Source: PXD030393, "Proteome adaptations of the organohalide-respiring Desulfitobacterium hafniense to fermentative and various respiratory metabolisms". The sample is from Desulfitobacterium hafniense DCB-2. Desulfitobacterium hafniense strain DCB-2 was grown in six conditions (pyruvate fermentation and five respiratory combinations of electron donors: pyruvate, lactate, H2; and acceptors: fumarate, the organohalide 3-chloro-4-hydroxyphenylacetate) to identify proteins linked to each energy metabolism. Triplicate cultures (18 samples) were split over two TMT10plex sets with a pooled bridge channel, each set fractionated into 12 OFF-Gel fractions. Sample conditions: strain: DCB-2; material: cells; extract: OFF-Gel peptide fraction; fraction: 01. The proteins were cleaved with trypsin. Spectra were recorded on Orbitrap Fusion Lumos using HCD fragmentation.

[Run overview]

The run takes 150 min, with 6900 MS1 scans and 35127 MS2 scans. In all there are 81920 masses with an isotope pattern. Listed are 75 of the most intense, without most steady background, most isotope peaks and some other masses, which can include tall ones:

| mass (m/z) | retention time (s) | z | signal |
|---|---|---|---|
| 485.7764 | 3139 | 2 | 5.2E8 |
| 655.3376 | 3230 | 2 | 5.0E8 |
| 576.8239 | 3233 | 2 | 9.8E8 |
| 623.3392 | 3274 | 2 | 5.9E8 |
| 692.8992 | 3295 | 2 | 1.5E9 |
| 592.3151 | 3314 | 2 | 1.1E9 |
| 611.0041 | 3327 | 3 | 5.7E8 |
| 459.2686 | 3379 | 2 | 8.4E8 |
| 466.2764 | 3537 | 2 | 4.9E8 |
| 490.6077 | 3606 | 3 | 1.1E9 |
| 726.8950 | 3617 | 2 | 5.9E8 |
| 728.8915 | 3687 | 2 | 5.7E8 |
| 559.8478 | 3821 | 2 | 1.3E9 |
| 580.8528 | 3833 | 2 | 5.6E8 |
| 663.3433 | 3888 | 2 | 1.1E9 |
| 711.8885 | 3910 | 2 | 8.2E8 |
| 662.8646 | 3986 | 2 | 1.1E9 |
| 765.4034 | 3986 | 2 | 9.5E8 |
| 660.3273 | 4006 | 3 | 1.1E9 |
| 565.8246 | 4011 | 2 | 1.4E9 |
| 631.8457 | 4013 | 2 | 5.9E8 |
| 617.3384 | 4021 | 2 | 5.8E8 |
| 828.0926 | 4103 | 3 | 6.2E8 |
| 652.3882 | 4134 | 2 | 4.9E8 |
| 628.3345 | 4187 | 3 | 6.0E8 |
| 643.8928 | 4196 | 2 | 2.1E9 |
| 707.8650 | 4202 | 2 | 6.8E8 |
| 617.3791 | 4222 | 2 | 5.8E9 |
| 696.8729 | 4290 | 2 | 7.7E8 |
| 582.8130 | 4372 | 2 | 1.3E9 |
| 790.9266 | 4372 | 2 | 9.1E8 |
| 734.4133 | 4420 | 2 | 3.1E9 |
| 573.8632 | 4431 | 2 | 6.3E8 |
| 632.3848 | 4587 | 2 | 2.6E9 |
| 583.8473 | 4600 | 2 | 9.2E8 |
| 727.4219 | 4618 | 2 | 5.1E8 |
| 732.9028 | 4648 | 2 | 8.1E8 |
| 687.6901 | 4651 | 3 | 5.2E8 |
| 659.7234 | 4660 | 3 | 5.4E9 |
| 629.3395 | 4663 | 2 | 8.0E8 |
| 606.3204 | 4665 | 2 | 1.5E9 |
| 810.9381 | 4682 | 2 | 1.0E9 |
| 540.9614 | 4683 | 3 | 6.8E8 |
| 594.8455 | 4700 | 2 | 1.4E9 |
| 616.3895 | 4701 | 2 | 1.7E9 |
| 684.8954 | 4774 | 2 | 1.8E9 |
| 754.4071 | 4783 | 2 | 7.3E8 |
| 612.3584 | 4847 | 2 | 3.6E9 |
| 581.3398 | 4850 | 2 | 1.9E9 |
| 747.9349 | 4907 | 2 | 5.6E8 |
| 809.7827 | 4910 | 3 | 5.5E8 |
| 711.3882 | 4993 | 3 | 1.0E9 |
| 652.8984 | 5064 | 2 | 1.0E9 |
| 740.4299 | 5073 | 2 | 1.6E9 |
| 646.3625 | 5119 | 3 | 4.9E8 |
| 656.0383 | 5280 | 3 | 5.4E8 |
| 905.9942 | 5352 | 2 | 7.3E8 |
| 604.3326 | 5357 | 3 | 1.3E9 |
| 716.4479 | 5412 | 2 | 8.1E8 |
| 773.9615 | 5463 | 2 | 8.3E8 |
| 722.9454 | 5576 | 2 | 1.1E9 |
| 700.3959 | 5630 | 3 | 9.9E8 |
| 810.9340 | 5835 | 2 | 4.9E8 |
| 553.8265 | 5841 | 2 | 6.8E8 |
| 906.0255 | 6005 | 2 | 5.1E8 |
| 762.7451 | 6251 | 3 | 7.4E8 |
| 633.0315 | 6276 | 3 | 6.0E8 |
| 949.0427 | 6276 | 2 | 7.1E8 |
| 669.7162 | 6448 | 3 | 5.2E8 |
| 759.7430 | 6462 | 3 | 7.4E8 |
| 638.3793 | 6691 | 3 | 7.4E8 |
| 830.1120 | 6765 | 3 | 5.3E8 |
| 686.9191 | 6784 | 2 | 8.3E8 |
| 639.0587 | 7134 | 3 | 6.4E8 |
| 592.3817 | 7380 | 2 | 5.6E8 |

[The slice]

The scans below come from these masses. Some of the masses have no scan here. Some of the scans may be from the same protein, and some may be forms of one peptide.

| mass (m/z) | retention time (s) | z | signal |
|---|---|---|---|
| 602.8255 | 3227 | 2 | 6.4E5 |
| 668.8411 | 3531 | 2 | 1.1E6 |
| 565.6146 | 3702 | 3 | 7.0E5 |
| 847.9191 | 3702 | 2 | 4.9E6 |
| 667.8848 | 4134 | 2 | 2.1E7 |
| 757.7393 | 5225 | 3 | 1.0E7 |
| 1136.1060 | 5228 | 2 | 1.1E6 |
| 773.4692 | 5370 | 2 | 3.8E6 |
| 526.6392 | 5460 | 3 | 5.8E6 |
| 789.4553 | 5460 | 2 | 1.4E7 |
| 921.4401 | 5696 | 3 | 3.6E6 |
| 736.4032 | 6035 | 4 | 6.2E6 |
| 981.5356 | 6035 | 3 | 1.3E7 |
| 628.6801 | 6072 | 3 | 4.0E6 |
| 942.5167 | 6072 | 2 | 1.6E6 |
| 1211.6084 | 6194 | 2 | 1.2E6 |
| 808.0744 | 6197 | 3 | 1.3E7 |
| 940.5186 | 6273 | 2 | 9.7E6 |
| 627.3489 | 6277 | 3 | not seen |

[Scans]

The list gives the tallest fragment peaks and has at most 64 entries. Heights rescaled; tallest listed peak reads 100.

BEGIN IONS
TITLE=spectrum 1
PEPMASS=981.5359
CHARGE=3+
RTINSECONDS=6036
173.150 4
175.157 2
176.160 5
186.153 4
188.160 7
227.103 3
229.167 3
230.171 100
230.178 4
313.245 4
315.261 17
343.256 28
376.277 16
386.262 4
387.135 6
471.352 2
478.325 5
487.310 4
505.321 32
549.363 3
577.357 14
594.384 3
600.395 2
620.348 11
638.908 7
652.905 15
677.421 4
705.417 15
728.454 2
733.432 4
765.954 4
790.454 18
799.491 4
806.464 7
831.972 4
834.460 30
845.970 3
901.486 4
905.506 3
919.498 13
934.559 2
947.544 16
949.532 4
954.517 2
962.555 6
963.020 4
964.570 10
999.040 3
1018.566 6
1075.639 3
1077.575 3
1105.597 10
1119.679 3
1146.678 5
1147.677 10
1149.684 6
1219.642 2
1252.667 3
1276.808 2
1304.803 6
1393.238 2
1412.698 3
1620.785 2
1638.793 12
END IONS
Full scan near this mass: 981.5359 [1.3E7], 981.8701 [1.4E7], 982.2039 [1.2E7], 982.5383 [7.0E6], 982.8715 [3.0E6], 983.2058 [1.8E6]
What each peak is: 376.28 [y1 +K(+229.16)] | 505.32 [y2 +E] | 620.35 [y3 +D] | 733.43 [y4 +L] | 790.45 [y5 +G] | 919.50 [y6 +E] | 1018.57 [y7 +V] | 1105.60 [y8 +S] | 1252.67 [y9 +F] | 1412.70 [y10 +C(+57.02)] | 1638.79 [y12 +PE] | 343.26 [b1 +(+229.16)-L] | 577.36 [b3 +YA] | 705.42 [b4 +Q] | 834.46 [b5 +E] | 947.54 [b6 +L] | 1304.80 [b7 +K(+229.16)] | 652.91 [b7^2] | 765.95 [b9^2 +PE] | 845.97 [b10^2 +C(+57.02)] | 963.02 [b12^2 +FS] | 1219.64 [b17^2] | 487.31 [y2-H2O] | 901.49 [y6-H2O] | 1620.79 [y12-H2O] | 315.26 [a1] | 478.33 [a2] | 549.36 [a3] | 677.42 [a4] | 806.46 [a5] | 1276.81 [a7] | 227.10 [int. PE] | 387.14 [int. PEC(+57.02)] | 471.35 [int. LK(+229.16)] | 600.40 [int. ELK(+229.16)] | 728.45 [int. QELK(+229.16)] | 230.17 [cleaved tag]
Ranked matches:
- (+229.16)-LYAQELK(+229.16)PEC(+57.02)FSVEGLDEK(+229.16) [confident]

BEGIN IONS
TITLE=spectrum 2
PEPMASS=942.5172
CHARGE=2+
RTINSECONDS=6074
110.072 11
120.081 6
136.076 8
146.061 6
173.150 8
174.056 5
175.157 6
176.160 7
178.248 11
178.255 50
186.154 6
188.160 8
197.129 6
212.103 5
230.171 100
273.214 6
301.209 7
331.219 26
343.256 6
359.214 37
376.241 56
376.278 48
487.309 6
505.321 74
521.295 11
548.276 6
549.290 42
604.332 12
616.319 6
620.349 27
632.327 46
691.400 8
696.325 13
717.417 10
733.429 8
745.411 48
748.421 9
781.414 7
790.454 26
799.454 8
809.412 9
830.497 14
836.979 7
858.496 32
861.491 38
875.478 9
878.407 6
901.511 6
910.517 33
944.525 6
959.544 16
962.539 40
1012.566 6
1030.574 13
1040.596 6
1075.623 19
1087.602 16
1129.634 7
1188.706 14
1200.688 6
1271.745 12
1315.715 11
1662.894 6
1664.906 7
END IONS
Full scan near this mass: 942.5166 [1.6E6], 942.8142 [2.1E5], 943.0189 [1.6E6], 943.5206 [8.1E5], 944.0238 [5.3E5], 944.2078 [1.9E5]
What each peak is: 376.28 [y1 +K(+229.16)] | 505.32 [y2 +E] | 620.35 [y3 +D] | 733.43 [y4 +I] | 790.45 [y5 +G] | 861.49 [y6 +A] | 962.54 [y7 +T] | 1075.62 [y8 +I] | 1188.71 [y9 +L] | 359.21 [b1 +(+229.16)-E] | 549.29 [b2 +W(+3.99)] | 696.33 [b3 +M(+15.99)] | 809.41 [b4 +L] | 487.31 [y2-H2O] | 944.53 [y7-H2O] | 1271.75 [y10-CH4SO] | 632.33 [b3-CH4SO] | 745.41 [b4-CH4SO] | 858.50 [b5-CH4SO] | 959.54 [b6-CH4SO] | 1087.60 [b8-CH4SO] | 1200.69 [b9-CH4SO] | 1315.72 [b10-CH4SO] | 331.22 [a1] | 521.30 [a2] | 781.41 [a4] | 910.52 [prec-CH4SO^2] | 230.17 [cleaved tag]
Ranked matches:
- (+229.16)-EW(+3.99)M(+15.99)LITAGIDEK(+229.16) [probable]

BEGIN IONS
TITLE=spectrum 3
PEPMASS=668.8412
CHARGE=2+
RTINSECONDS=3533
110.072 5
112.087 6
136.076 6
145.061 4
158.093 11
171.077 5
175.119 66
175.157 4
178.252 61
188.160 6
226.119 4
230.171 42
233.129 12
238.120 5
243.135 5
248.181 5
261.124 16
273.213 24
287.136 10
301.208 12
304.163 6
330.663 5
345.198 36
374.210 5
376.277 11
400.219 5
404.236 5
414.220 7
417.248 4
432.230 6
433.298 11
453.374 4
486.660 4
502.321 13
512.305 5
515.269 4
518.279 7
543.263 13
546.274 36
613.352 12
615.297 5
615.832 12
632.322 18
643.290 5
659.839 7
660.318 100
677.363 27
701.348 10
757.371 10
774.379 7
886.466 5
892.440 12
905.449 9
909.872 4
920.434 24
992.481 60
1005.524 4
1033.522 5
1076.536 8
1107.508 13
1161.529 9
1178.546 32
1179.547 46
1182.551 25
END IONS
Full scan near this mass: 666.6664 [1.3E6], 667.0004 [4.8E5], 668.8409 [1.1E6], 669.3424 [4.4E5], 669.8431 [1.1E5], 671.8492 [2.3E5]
What each peak is: 175.12 [y1 +R] | 304.16 [y2 +E] | 417.25 [y3 +L] | 677.36 [y5 +PY] | 905.45 [y7 +NN] | 992.48 [y8 +S] | 345.20 [b1 +(+229.16)-D] | 432.23 [b2 +S] | 546.27 [b3 +N] | 660.32 [b4 +N] | 757.37 [b5 +P] | 920.43 [b6 +Y] | 1033.52 [b7 +L] | 158.09 [y1-NH3] | 287.14 [y2-NH3] | 400.22 [y3-NH3] | 774.38 [y6-NH3] | 414.22 [b2-H2O] | 643.29 [b4-NH3] | 404.24 [a2] | 518.28 [a3] | 632.32 [a4] | 892.44 [a6] | 1005.52 [a7] | 659.84 [prec-H2O^2] | 233.13 [int. PY-CO] | 243.14 [int. LE] | 261.12 [int. PY] | 374.21 [int. PYL] | 112.09 [immonium R-NH3] | 136.08 [immonium Y] | 230.17 [cleaved tag]
Ranked matches:
- (+229.16)-DSNNPYLER [confident]

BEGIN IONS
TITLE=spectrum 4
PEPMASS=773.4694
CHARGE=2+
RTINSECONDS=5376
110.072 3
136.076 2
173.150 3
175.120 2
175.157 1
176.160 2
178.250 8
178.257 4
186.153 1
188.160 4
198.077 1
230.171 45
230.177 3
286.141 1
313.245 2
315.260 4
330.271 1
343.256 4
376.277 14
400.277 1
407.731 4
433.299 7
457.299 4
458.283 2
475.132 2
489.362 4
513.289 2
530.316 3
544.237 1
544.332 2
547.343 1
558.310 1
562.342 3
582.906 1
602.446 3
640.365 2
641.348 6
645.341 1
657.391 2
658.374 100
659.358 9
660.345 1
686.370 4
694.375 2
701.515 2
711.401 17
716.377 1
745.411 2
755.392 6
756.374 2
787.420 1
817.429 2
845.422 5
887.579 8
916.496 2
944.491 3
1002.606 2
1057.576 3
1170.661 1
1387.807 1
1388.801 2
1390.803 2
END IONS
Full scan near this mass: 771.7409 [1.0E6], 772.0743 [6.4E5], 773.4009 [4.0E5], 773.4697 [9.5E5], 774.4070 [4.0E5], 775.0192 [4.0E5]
What each peak is: 376.28 [y1 +K(+229.16)] | 489.36 [y2 +L] | 602.45 [y3 +L] | 701.52 [y4 +V] | 887.58 [y6 +GE] | 1002.61 [y7 +N(+0.98)] | 343.26 [b1 +(+229.16)-L] | 457.30 [b2 +N] | 544.33 [b3 +S] | 659.36 [b4 +N(+0.98)] | 716.38 [b5 +G] | 845.42 [b6 +E] | 944.49 [b7 +V] | 1057.58 [b8 +L] | 1170.66 [b9 +L] | 641.35 [b4-H2O] | 315.26 [a1] | 817.43 [a6] | 916.50 [a7] | 286.14 [int. GEV] | 230.17 [cleaved tag]
Ranked matches:
- (+229.16)-LNSN(+0.98)GEVLLK(+229.16) [confident]

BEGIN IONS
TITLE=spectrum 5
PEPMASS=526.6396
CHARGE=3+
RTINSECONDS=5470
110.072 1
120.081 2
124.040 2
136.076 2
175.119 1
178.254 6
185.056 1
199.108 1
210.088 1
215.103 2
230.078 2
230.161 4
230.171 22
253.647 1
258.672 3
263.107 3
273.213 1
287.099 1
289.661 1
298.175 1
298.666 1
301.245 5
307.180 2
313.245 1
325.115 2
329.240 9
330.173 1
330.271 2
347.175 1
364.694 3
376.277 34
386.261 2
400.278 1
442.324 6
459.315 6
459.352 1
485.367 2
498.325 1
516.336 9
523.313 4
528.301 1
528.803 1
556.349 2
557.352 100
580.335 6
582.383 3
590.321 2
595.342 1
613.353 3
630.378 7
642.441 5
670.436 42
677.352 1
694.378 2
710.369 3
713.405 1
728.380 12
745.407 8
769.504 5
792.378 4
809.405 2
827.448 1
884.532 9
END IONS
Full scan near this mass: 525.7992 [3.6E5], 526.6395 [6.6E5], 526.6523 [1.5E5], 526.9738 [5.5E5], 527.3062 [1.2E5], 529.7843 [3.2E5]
What each peak is: 376.28 [y1 +K(+229.16)] | 523.31 [y2 +M(+15.99)] | 580.34 [y3 +G] | 694.38 [y4 +N] | 809.41 [y5 +D] | 329.24 [b1 +(+229.16)-V] | 442.32 [b2 +L] | 557.35 [b3 +D] | 670.44 [b4 +I] | 769.50 [b5 +V] | 884.53 [b6 +D] | 459.32 [y2-CH4SO] | 253.65 [y2-NH3^2] | 516.34 [y3-CH4SO] | 630.38 [y4-CH4SO] | 677.35 [y4-NH3] | 745.41 [y5-CH4SO] | 792.38 [y5-NH3] | 301.25 [a1] | 642.44 [a4] | 215.10 [int. VD] | 230.08 [int. DN] | 287.10 [int. DNG] | 230.17 [cleaved tag]
Ranked matches:
- (+229.16)-VLDIVDNGM(+15.99)K(+229.16) [confident]

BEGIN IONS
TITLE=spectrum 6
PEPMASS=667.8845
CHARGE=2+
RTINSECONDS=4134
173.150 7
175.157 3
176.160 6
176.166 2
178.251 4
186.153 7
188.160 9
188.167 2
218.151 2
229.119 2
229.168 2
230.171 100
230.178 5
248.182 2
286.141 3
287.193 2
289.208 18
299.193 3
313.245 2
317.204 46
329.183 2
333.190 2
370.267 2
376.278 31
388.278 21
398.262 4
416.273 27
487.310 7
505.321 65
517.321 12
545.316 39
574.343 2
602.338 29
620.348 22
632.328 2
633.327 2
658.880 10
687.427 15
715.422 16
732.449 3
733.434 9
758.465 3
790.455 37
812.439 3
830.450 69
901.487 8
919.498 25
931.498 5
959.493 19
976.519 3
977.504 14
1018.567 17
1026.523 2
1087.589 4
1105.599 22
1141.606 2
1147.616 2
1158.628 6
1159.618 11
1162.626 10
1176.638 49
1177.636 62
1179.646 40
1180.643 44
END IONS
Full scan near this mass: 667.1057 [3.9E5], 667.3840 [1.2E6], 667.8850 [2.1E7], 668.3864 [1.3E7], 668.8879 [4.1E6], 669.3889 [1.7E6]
Relative to scan 1, the neutral mass is about 1607.83 Da lighter. Recurring here: that scan's y1, y2, y3, y4, y5, y6 and y7.
What each peak is: 376.28 [y1 +K(+229.16)] | 505.32 [y2 +E] | 620.35 [y3 +D] | 733.43 [y4 +L] | 790.46 [y5 +G] | 919.50 [y6 +E] | 1018.57 [y7 +V] | 317.20 [b1 +(+229.16)-S] | 416.27 [b2 +V] | 545.32 [b3 +E] | 602.34 [b4 +G] | 715.42 [b5 +L] | 830.45 [b6 +D] | 959.49 [b7 +E] | 487.31 [y2-H2O] | 901.49 [y6-H2O] | 398.26 [b2-H2O] | 812.44 [b6-H2O] | 289.21 [a1] | 388.28 [a2] | 517.32 [a3] | 574.34 [a4] | 687.43 [a5] | 931.50 [a7] | 658.88 [prec-H2O^2] | 229.12 [int. VE] | 286.14 [int. VEG] | 230.17 [cleaved tag]
Ranked matches:
- (+229.16)-SVEGLDEK(+229.16) [confident]

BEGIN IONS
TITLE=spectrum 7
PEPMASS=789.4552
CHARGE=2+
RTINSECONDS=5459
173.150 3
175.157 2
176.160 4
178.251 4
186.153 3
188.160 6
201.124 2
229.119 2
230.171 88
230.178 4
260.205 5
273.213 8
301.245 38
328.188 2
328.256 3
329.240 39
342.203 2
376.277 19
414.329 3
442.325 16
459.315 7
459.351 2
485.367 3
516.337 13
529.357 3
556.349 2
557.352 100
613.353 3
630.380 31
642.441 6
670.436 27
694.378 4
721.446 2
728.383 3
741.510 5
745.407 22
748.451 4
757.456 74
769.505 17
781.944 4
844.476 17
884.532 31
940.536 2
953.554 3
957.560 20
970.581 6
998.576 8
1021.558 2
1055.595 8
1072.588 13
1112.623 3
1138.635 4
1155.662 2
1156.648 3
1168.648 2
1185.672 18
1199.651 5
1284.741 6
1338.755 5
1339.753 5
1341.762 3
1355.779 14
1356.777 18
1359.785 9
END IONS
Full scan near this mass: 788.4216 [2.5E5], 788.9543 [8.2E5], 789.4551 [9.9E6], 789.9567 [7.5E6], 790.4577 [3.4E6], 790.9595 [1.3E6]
Same neutral mass as scan 5, at another charge and at about the same time. Recurring here: that scan's b1, b2, b3, b4, b5, b6, y1 and y4.
What each peak is: 376.28 [y1 +K(+229.16)] | 694.38 [y4 +NGM(+15.99)] | 1021.56 [y7 +IVD] | 329.24 [b1 +(+229.16)-V] | 442.33 [b2 +L] | 557.35 [b3 +D] | 670.44 [b4 +I] | 769.51 [b5 +V] | 884.53 [b6 +D] | 998.58 [b7 +N] | 1055.60 [b8 +G] | 459.32 [y2-CH4SO] | 516.34 [y3-CH4SO] | 630.38 [y4-CH4SO] | 745.41 [y5-CH4SO] | 844.48 [y6-CH4SO] | 957.56 [y7-CH4SO] | 1072.59 [y8-CH4SO] | 1185.67 [y9-CH4SO] | 1138.64 [b9-CH4SO] | 301.25 [a1] | 414.33 [a2] | 529.36 [a3] | 642.44 [a4] | 741.51 [a5] | 970.58 [a7] | 757.46 [prec-CH4SO^2] | 328.19 [int. DIV] | 342.20 [int. LDI] | 230.17 [cleaved tag]
Ranked matches:
- (+229.16)-VLDIVDNGM(+15.99)K(+229.16) [confident]

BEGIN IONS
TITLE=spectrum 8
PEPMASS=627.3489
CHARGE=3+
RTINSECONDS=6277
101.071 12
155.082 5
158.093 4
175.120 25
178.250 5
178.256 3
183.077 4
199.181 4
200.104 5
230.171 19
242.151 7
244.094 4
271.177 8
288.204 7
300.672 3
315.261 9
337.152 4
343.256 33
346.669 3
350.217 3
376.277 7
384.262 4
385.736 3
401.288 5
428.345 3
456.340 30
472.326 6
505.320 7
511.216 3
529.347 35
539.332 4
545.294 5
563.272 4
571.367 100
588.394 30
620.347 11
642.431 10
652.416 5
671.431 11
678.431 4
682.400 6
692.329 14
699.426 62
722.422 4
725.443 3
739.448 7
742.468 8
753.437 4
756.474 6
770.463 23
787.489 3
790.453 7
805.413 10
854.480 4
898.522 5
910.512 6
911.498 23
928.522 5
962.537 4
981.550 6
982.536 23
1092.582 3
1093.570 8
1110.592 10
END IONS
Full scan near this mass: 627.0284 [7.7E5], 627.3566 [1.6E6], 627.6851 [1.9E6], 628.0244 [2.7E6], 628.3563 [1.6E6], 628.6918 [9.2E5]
Against scan 2, the neutral mass is about 3.99 Da lighter. Shared peaks include scan 2's y1, y2, y3, y5 and y7. Shifted by that mass: scan 2's b2 to 545.29, b3 to 692.33, b4 to 805.41.
What each peak is: 376.28 [y1 +K(+229.16)] | 505.32 [y2 +E] | 620.35 [y3 +D] | 790.45 [y5 +GI] | 962.54 [y7 +TA] | 545.29 [b2 +(+229.16)-EW] | 692.33 [b3 +M(+15.99)] | 805.41 [b4 +L] | 230.17 [cleaved tag]
Ranked matches:
- (+229.16)-EWM(+15.99)LITAGIDEK(+229.16) [probable]

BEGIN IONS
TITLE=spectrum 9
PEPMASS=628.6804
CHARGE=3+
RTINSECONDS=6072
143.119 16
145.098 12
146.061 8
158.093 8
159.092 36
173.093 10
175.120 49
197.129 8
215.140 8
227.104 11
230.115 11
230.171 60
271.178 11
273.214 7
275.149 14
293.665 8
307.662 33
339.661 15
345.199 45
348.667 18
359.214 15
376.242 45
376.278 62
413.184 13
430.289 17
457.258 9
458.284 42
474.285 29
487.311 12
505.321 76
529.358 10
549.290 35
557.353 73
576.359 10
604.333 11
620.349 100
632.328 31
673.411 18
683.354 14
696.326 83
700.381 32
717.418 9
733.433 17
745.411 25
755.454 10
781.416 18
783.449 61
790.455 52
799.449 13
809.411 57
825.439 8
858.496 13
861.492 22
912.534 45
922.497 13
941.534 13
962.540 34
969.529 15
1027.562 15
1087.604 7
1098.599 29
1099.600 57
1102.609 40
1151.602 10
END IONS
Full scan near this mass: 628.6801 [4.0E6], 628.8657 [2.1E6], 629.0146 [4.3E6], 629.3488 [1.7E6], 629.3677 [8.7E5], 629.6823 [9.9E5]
The same neutral mass as scan 2, in a different charge state and at about the same time. Shared peaks include that scan's b4, y1, y2, y3, y4, y5, y6 and y7.
What each peak is: 376.28 [y1 +K(+229.16)] | 505.32 [y2 +E] | 620.35 [y3 +D] | 733.43 [y4 +I] | 790.46 [y5 +G] | 861.49 [y6 +A] | 962.54 [y7 +T] | 359.21 [b1 +(+229.16)-E] | 549.29 [b2 +W(+3.99)] | 696.33 [b3 +M(+15.99)] | 809.41 [b4 +L] | 922.50 [b5 +I] | 1151.60 [b8 +TAG] | 487.31 [y2-H2O] | 632.33 [b3-CH4SO] | 745.41 [b4-CH4SO] | 858.50 [b5-CH4SO] | 1087.60 [b8-CH4SO] | 781.42 [a4] | 230.12 [int. TAG] | 159.09 [immonium W] | 230.17 [cleaved tag]
Ranked matches:
- (+229.16)-EW(+3.99)M(+15.99)LITAGIDEK(+229.16) [probable]

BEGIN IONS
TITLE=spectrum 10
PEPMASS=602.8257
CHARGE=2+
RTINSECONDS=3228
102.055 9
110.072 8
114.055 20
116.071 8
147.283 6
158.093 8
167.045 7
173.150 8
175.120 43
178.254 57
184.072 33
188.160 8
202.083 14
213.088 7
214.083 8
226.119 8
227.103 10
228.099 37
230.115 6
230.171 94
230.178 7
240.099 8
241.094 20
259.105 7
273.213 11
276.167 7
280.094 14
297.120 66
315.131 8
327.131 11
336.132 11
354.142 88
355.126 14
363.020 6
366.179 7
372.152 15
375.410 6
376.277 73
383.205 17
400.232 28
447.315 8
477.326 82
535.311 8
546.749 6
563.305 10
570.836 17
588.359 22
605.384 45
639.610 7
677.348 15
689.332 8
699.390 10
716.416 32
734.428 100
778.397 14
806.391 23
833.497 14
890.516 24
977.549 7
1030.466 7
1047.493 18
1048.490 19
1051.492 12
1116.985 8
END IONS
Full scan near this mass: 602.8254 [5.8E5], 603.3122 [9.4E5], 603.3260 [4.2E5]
What each peak is: 376.28 [y1 +K(+229.16)] | 477.33 [y2 +T] | 605.38 [y3 +Q] | 734.43 [y4 +E] | 833.50 [y5 +V] | 890.52 [y6 +G] | 977.55 [y7 +S] | 114.06 [b1 +(+42.01)-A] | 228.10 [b2 +N] | 315.13 [b3 +S] | 372.15 [b4 +G] | 588.36 [y3-NH3] | 716.42 [y4-H2O] | 297.12 [b3-H2O] | 354.14 [b4-H2O] | 355.13 [b4-NH3] | 184.07 [int. NS-H2O] | 202.08 [int. NS] | 230.12 [int. QT] | 241.09 [int. NSG-H2O] | 259.11 [int. NSG] | 102.06 [immonium E] | 230.17 [cleaved tag]
Ranked matches:
- (+42.01)-ANSGVEQTK(+229.16) [confident]

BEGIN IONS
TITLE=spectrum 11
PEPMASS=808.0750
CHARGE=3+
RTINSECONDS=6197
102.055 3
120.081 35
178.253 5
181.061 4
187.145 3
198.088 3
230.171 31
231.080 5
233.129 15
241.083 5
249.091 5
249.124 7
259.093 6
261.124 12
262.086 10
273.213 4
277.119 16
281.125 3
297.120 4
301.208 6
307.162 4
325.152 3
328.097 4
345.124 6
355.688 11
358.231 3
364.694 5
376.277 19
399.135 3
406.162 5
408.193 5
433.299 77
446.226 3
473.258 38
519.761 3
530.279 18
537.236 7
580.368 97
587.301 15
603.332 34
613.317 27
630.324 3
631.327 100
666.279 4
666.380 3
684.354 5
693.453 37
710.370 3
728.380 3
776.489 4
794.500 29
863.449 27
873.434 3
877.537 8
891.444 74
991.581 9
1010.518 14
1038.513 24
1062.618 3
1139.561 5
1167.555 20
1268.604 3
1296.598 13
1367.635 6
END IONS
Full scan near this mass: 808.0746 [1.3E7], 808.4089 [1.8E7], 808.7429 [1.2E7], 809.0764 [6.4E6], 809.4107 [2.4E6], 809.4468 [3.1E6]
What each peak is: 376.28 [y1 +K(+229.16)] | 433.30 [y2 +G] | 580.37 [y3 +F] | 693.45 [y4 +L] | 794.50 [y5 +T] | 301.21 [b1 +(+229.16)-A] | 358.23 [b2 +G] | 473.26 [b3 +D] | 530.28 [b4 +G] | 631.33 [b5 +T] | 728.38 [b6 +P] | 891.44 [b7 +Y] | 1038.51 [b8 +F] | 1167.56 [b9 +E] | 1296.60 [b10 +E] | 1367.64 [b11 +A] | 776.49 [y5-H2O] | 877.54 [y6-CH4SO] | 991.58 [y7-CH4SO] | 1062.62 [y8-CH4SO] | 613.32 [b5-H2O] | 710.37 [b6-H2O] | 873.43 [b7-H2O] | 273.21 [a1] | 603.33 [a5] | 863.45 [a7] | 1010.52 [a8] | 1139.56 [a9] | 1268.60 [a10] | 231.08 [int. M(+15.99)T-H2O] | 233.13 [int. PY-CO] | 241.08 [int. EE-H2O] | 249.09 [int. M(+15.99)T] | 249.12 [int. FE-CO] | 259.09 [int. EE] | 261.12 [int. PY] | 262.09 [int. NM(+15.99)] | 277.12 [int. FE] | 406.16 [int. FEE] | 408.19 [int. PYF] | 537.24 [int. PYFE] | 666.28 [int. PYFEE] | 102.06 [immonium E] | 120.08 [immonium F] | 230.17 [cleaved tag]
Ranked matches:
- (+229.16)-AGDGTPYFEEANM(+15.99)TLFGK(+229.16) [confident]

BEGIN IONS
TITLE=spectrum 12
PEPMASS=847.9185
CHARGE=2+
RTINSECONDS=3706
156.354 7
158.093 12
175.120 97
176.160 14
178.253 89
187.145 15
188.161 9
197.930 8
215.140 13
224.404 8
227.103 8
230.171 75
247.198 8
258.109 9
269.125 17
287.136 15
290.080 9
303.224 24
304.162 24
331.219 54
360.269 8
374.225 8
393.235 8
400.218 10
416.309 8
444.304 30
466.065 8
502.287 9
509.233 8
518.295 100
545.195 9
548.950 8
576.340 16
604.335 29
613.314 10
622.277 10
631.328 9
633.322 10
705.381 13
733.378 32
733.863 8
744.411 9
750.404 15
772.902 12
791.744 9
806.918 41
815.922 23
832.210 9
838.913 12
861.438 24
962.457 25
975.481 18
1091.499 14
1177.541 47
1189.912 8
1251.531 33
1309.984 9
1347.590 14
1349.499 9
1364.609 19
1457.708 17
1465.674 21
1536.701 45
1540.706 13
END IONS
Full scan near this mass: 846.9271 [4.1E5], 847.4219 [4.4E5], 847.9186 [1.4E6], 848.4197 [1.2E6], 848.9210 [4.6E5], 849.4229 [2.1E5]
What each peak is: 175.12 [y1 +R] | 304.16 [y2 +E] | 518.30 [y4 +TL] | 633.32 [y5 +D] | 962.46 [y8 +QNS] | 1091.50 [y9 +E] | 1251.53 [y10 +C(+57.02)] | 1364.61 [y11 +L] | 331.22 [b1 +(+229.16)-T] | 444.30 [b2 +L] | 604.34 [b3 +C(+57.02)] | 733.38 [b4 +E] | 861.44 [b5 +Q] | 975.48 [b6 +N] | 1177.54 [b8 +SD] | 158.09 [y1-NH3] | 287.14 [y2-NH3] | 400.22 [y3-NH3] | 1347.59 [y11-NH3] | 303.22 [a1] | 416.31 [a2] | 576.34 [a3] | 705.38 [a4] | 838.91 [prec-H2O^2] | 187.15 [int. TL-CO] | 215.14 [int. TL] | 258.11 [int. EQ] | 290.08 [int. C(+57.02)E] | 230.17 [cleaved tag]
Ranked matches:
- (+229.16)-TLC(+57.02)EQNSDTLER [confident]

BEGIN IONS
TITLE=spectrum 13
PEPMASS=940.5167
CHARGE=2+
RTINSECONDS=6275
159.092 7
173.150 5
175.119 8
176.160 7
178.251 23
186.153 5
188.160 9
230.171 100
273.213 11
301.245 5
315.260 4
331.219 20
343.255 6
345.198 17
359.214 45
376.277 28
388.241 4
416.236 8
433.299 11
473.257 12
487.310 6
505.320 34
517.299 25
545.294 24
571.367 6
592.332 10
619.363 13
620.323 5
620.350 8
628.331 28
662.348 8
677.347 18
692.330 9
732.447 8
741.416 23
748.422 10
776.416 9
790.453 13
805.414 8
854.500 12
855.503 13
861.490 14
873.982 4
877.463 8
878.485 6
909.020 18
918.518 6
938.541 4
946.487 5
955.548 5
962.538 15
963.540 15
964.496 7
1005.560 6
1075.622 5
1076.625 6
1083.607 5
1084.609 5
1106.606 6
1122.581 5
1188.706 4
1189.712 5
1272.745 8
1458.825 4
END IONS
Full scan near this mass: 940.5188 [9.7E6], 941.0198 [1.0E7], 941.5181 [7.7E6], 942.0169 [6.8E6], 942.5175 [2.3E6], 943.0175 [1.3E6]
The same neutral mass as scan 8, at another charge and at about the same time. Recurring here: that scan's b2, b3, b4, y1, y2, y3, y5 and y7.
What each peak is: 376.28 [y1 +K(+229.16)] | 505.32 [y2 +E] | 620.35 [y3 +D] | 790.45 [y5 +GI] | 861.49 [y6 +A] | 962.54 [y7 +T] | 1075.62 [y8 +I] | 1188.71 [y9 +L] | 359.21 [b1 +(+229.16)-E] | 545.29 [b2 +W] | 692.33 [b3 +M(+15.99)] | 805.41 [b4 +L] | 487.31 [y2-H2O] | 473.26 [y7-NH3^2] | 628.33 [b3-CH4SO] | 741.42 [b4-CH4SO] | 854.50 [b5-CH4SO] | 955.55 [b6-CH4SO] | 1083.61 [b8-CH4SO] | 331.22 [a1] | 517.30 [a2] | 159.09 [immonium W] | 230.17 [cleaved tag] | 963.54 [y7 M+1] | 1084.61 [b8-CH4SO M+1] | 1189.71 [y9 M+1]
Ranked matches:
- (+229.16)-EWM(+15.99)LITAGIDEK(+229.16) [confident]

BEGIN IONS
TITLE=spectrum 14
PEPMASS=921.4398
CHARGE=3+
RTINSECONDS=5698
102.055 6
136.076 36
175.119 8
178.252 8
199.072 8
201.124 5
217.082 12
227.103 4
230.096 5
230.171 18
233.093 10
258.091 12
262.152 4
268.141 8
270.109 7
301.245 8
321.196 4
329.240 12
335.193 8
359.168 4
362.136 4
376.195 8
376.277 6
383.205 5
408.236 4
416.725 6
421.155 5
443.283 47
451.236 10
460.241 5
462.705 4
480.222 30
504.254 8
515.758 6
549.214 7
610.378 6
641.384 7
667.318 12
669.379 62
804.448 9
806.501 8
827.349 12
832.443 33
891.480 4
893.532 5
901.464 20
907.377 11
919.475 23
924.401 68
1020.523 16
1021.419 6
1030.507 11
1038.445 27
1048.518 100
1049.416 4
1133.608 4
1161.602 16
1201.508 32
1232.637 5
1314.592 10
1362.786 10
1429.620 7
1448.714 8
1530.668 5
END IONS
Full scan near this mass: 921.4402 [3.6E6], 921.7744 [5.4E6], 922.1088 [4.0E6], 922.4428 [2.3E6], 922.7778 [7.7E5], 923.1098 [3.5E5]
What each peak is: 175.12 [y1 +R] | 262.15 [y2 +S] | 376.20 [y3 +N] | 504.25 [y4 +Q] | 667.32 [y5 +Y] | 827.35 [y6 +C(+57.02)] | 924.40 [y7 +P] | 462.71 [y7^2] | 1038.45 [y8 +N] | 1201.51 [y9 +Y] | 1314.59 [y10 +I] | 1429.62 [y11 +D] | 1530.67 [y12 +T] | 329.24 [b1 +(+229.16)-V] | 443.28 [b2 +N] | 669.38 [b4 +PE] | 832.44 [b5 +Y] | 919.48 [b6 +S] | 1048.52 [b7 +E] | 1161.60 [b8 +I] | 1232.64 [b9 +A] | 1448.71 [b11 +TD] | 359.17 [y3-NH3] | 907.38 [y7-NH3] | 1021.42 [y8-NH3] | 901.46 [b6-H2O] | 1030.51 [b7-H2O] | 301.25 [a1] | 641.38 [a4] | 804.45 [a5] | 891.48 [a6] | 1020.52 [a7] | 1133.61 [a8] | 199.07 [int. SE-H2O] | 217.08 [int. SE] | 227.10 [int. PE] | 230.10 [int. PC(+57.02)-CO] | 258.09 [int. PC(+57.02)] | 421.16 [int. PC(+57.02)Y] | 549.21 [int. PC(+57.02)YQ] | 102.06 [immonium E] | 136.08 [immonium Y] | 230.17 [cleaved tag]
Ranked matches:
- (+229.16)-VNPEYSEIATDIYNPC(+57.02)YQNSR [confident]

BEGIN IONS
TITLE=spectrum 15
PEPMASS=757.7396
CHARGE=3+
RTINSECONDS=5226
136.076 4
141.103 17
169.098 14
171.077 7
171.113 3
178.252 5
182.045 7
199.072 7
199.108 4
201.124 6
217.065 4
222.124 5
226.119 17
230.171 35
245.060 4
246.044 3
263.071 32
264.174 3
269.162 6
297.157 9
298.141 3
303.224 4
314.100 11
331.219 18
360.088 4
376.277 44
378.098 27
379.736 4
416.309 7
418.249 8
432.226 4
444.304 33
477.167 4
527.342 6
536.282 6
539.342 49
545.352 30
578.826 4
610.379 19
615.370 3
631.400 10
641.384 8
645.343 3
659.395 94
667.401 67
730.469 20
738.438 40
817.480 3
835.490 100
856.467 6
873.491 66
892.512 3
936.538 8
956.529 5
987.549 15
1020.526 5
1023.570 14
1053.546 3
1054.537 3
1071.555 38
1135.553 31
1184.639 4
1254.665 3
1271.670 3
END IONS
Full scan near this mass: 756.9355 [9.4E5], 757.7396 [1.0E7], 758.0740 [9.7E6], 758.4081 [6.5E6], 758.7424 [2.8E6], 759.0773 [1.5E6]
What each peak is: 376.28 [y1 +K(+229.16)] | 539.34 [y2 +Y] | 610.38 [y3 +A] | 667.40 [y4 +G] | 738.44 [y5 +A] | 835.49 [y6 +P] | 418.25 [y6^2] | 936.54 [y7 +T] | 1023.57 [y8 +S] | 331.22 [b1 +(+229.16)-T] | 444.30 [b2 +I] | 545.35 [b3 +T] | 659.40 [b4 +N] | 873.49 [b6 +VD] | 1020.53 [b7 +M(+15.99)] | 1135.55 [b8 +D] | 527.34 [b3-H2O] | 641.38 [b4-H2O] | 856.47 [b6-NH3] | 956.53 [b7-CH4SO] | 1071.56 [b8-CH4SO] | 1184.64 [b9-CH4SO] | 1271.67 [b10-CH4SO] | 303.22 [a1] | 416.31 [a2] | 631.40 [a4] | 141.10 [int. PA-CO] | 169.10 [int. PA] | 171.11 [int. TP-CO] | 199.11 [int. TP] | 201.12 [int. LS] | 226.12 [int. PAG] | 263.07 [int. DM(+15.99)] | 297.16 [int. PAGA] | 378.10 [int. DM(+15.99)D] | 477.17 [int. VDM(+15.99)D] | 136.08 [immonium Y] | 230.17 [cleaved tag]
Ranked matches:
- (+229.16)-TITNVDM(+15.99)DLSTPAGAYK(+229.16) [confident]

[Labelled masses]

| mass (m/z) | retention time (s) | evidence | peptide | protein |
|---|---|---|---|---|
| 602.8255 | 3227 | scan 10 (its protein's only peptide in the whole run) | (+42.01)-ANSGVEQTK(+229.16) | cbiN (rests on one peptide) |
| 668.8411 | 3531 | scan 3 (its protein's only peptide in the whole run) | (+229.16)-DSNNPYLER | Transcriptional regulator, LysR family (B8FQI3) (rests on one peptide) |
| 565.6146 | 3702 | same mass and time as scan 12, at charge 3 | (+229.16)-TLC(+57.02)EQNSDTLER | Carboxynorspermidine decarboxylase (B8FP81) |
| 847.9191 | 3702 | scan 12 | (+229.16)-TLC(+57.02)EQNSDTLER | Carboxynorspermidine decarboxylase (B8FP81) |
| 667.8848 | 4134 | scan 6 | (+229.16)-SVEGLDEK(+229.16) | Flavin reductase like domain-containing protein (B8FV63) |
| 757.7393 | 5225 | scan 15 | (+229.16)-TITNVDM(+15.99)DLSTPAGAYK(+229.16) | GerMN domain-containing protein (B8FY72) |
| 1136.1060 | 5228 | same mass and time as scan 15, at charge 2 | (+229.16)-TITNVDM(+15.99)DLSTPAGAYK(+229.16) | GerMN domain-containing protein (B8FY72) |
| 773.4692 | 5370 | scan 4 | (+229.16)-LNSN(+0.98)GEVLLK(+229.16) | GerMN domain-containing protein (B8FY72) |
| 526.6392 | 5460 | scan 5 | (+229.16)-VLDIVDNGM(+15.99)K(+229.16) | Carboxynorspermidine decarboxylase (B8FP81) |
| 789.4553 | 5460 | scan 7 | (+229.16)-VLDIVDNGM(+15.99)K(+229.16) | Carboxynorspermidine decarboxylase (B8FP81) |
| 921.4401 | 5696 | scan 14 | (+229.16)-VNPEYSEIATDIYNPC(+57.02)YQNSR | Carboxynorspermidine decarboxylase (B8FP81) |
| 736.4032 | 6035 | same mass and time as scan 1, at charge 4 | (+229.16)-LYAQELK(+229.16)PEC(+57.02)FSVEGLDEK(+229.16) | Flavin reductase like domain-containing protein (B8FV63) |
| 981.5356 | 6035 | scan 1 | (+229.16)-LYAQELK(+229.16)PEC(+57.02)FSVEGLDEK(+229.16) | Flavin reductase like domain-containing protein (B8FV63) |
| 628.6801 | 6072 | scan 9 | (+229.16)-EW(+3.99)M(+15.99)LITAGIDEK(+229.16) | Flavin reductase like domain-containing protein (B8FV63) |
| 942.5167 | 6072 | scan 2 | (+229.16)-EW(+3.99)M(+15.99)LITAGIDEK(+229.16) | Flavin reductase like domain-containing protein (B8FV63) |
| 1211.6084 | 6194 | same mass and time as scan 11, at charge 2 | (+229.16)-AGDGTPYFEEANM(+15.99)TLFGK(+229.16) | Flavin reductase like domain-containing protein (B8FV63) |
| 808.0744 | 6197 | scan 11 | (+229.16)-AGDGTPYFEEANM(+15.99)TLFGK(+229.16) | Flavin reductase like domain-containing protein (B8FV63) |
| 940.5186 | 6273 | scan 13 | (+229.16)-EWM(+15.99)LITAGIDEK(+229.16) | Flavin reductase like domain-containing protein (B8FV63) |
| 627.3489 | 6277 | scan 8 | (+229.16)-EWM(+15.99)LITAGIDEK(+229.16) | Flavin reductase like domain-containing protein (B8FV63) |

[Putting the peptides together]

- Scans 1, 2, 6, 8, 9, 11 and 13: 4 peptides of Flavin reductase like domain-containing protein (Dhaf_2545, B8FV63). These scans cover residues 23-34, 111-128 and 130-148 of its 170 residues.
- Scans 4 and 15: 2 peptides of GerMN domain-containing protein (Dhaf_0896, B8FY72). These scans cover residues 126-135 and 153-169 of its 356 residues.
- Scans 5, 7, 12 and 14: 3 peptides of Carboxynorspermidine decarboxylase (Dhaf_1556, B8FP81). These scans cover residues 128-148, 171-182 and 253-262 of its 376 residues.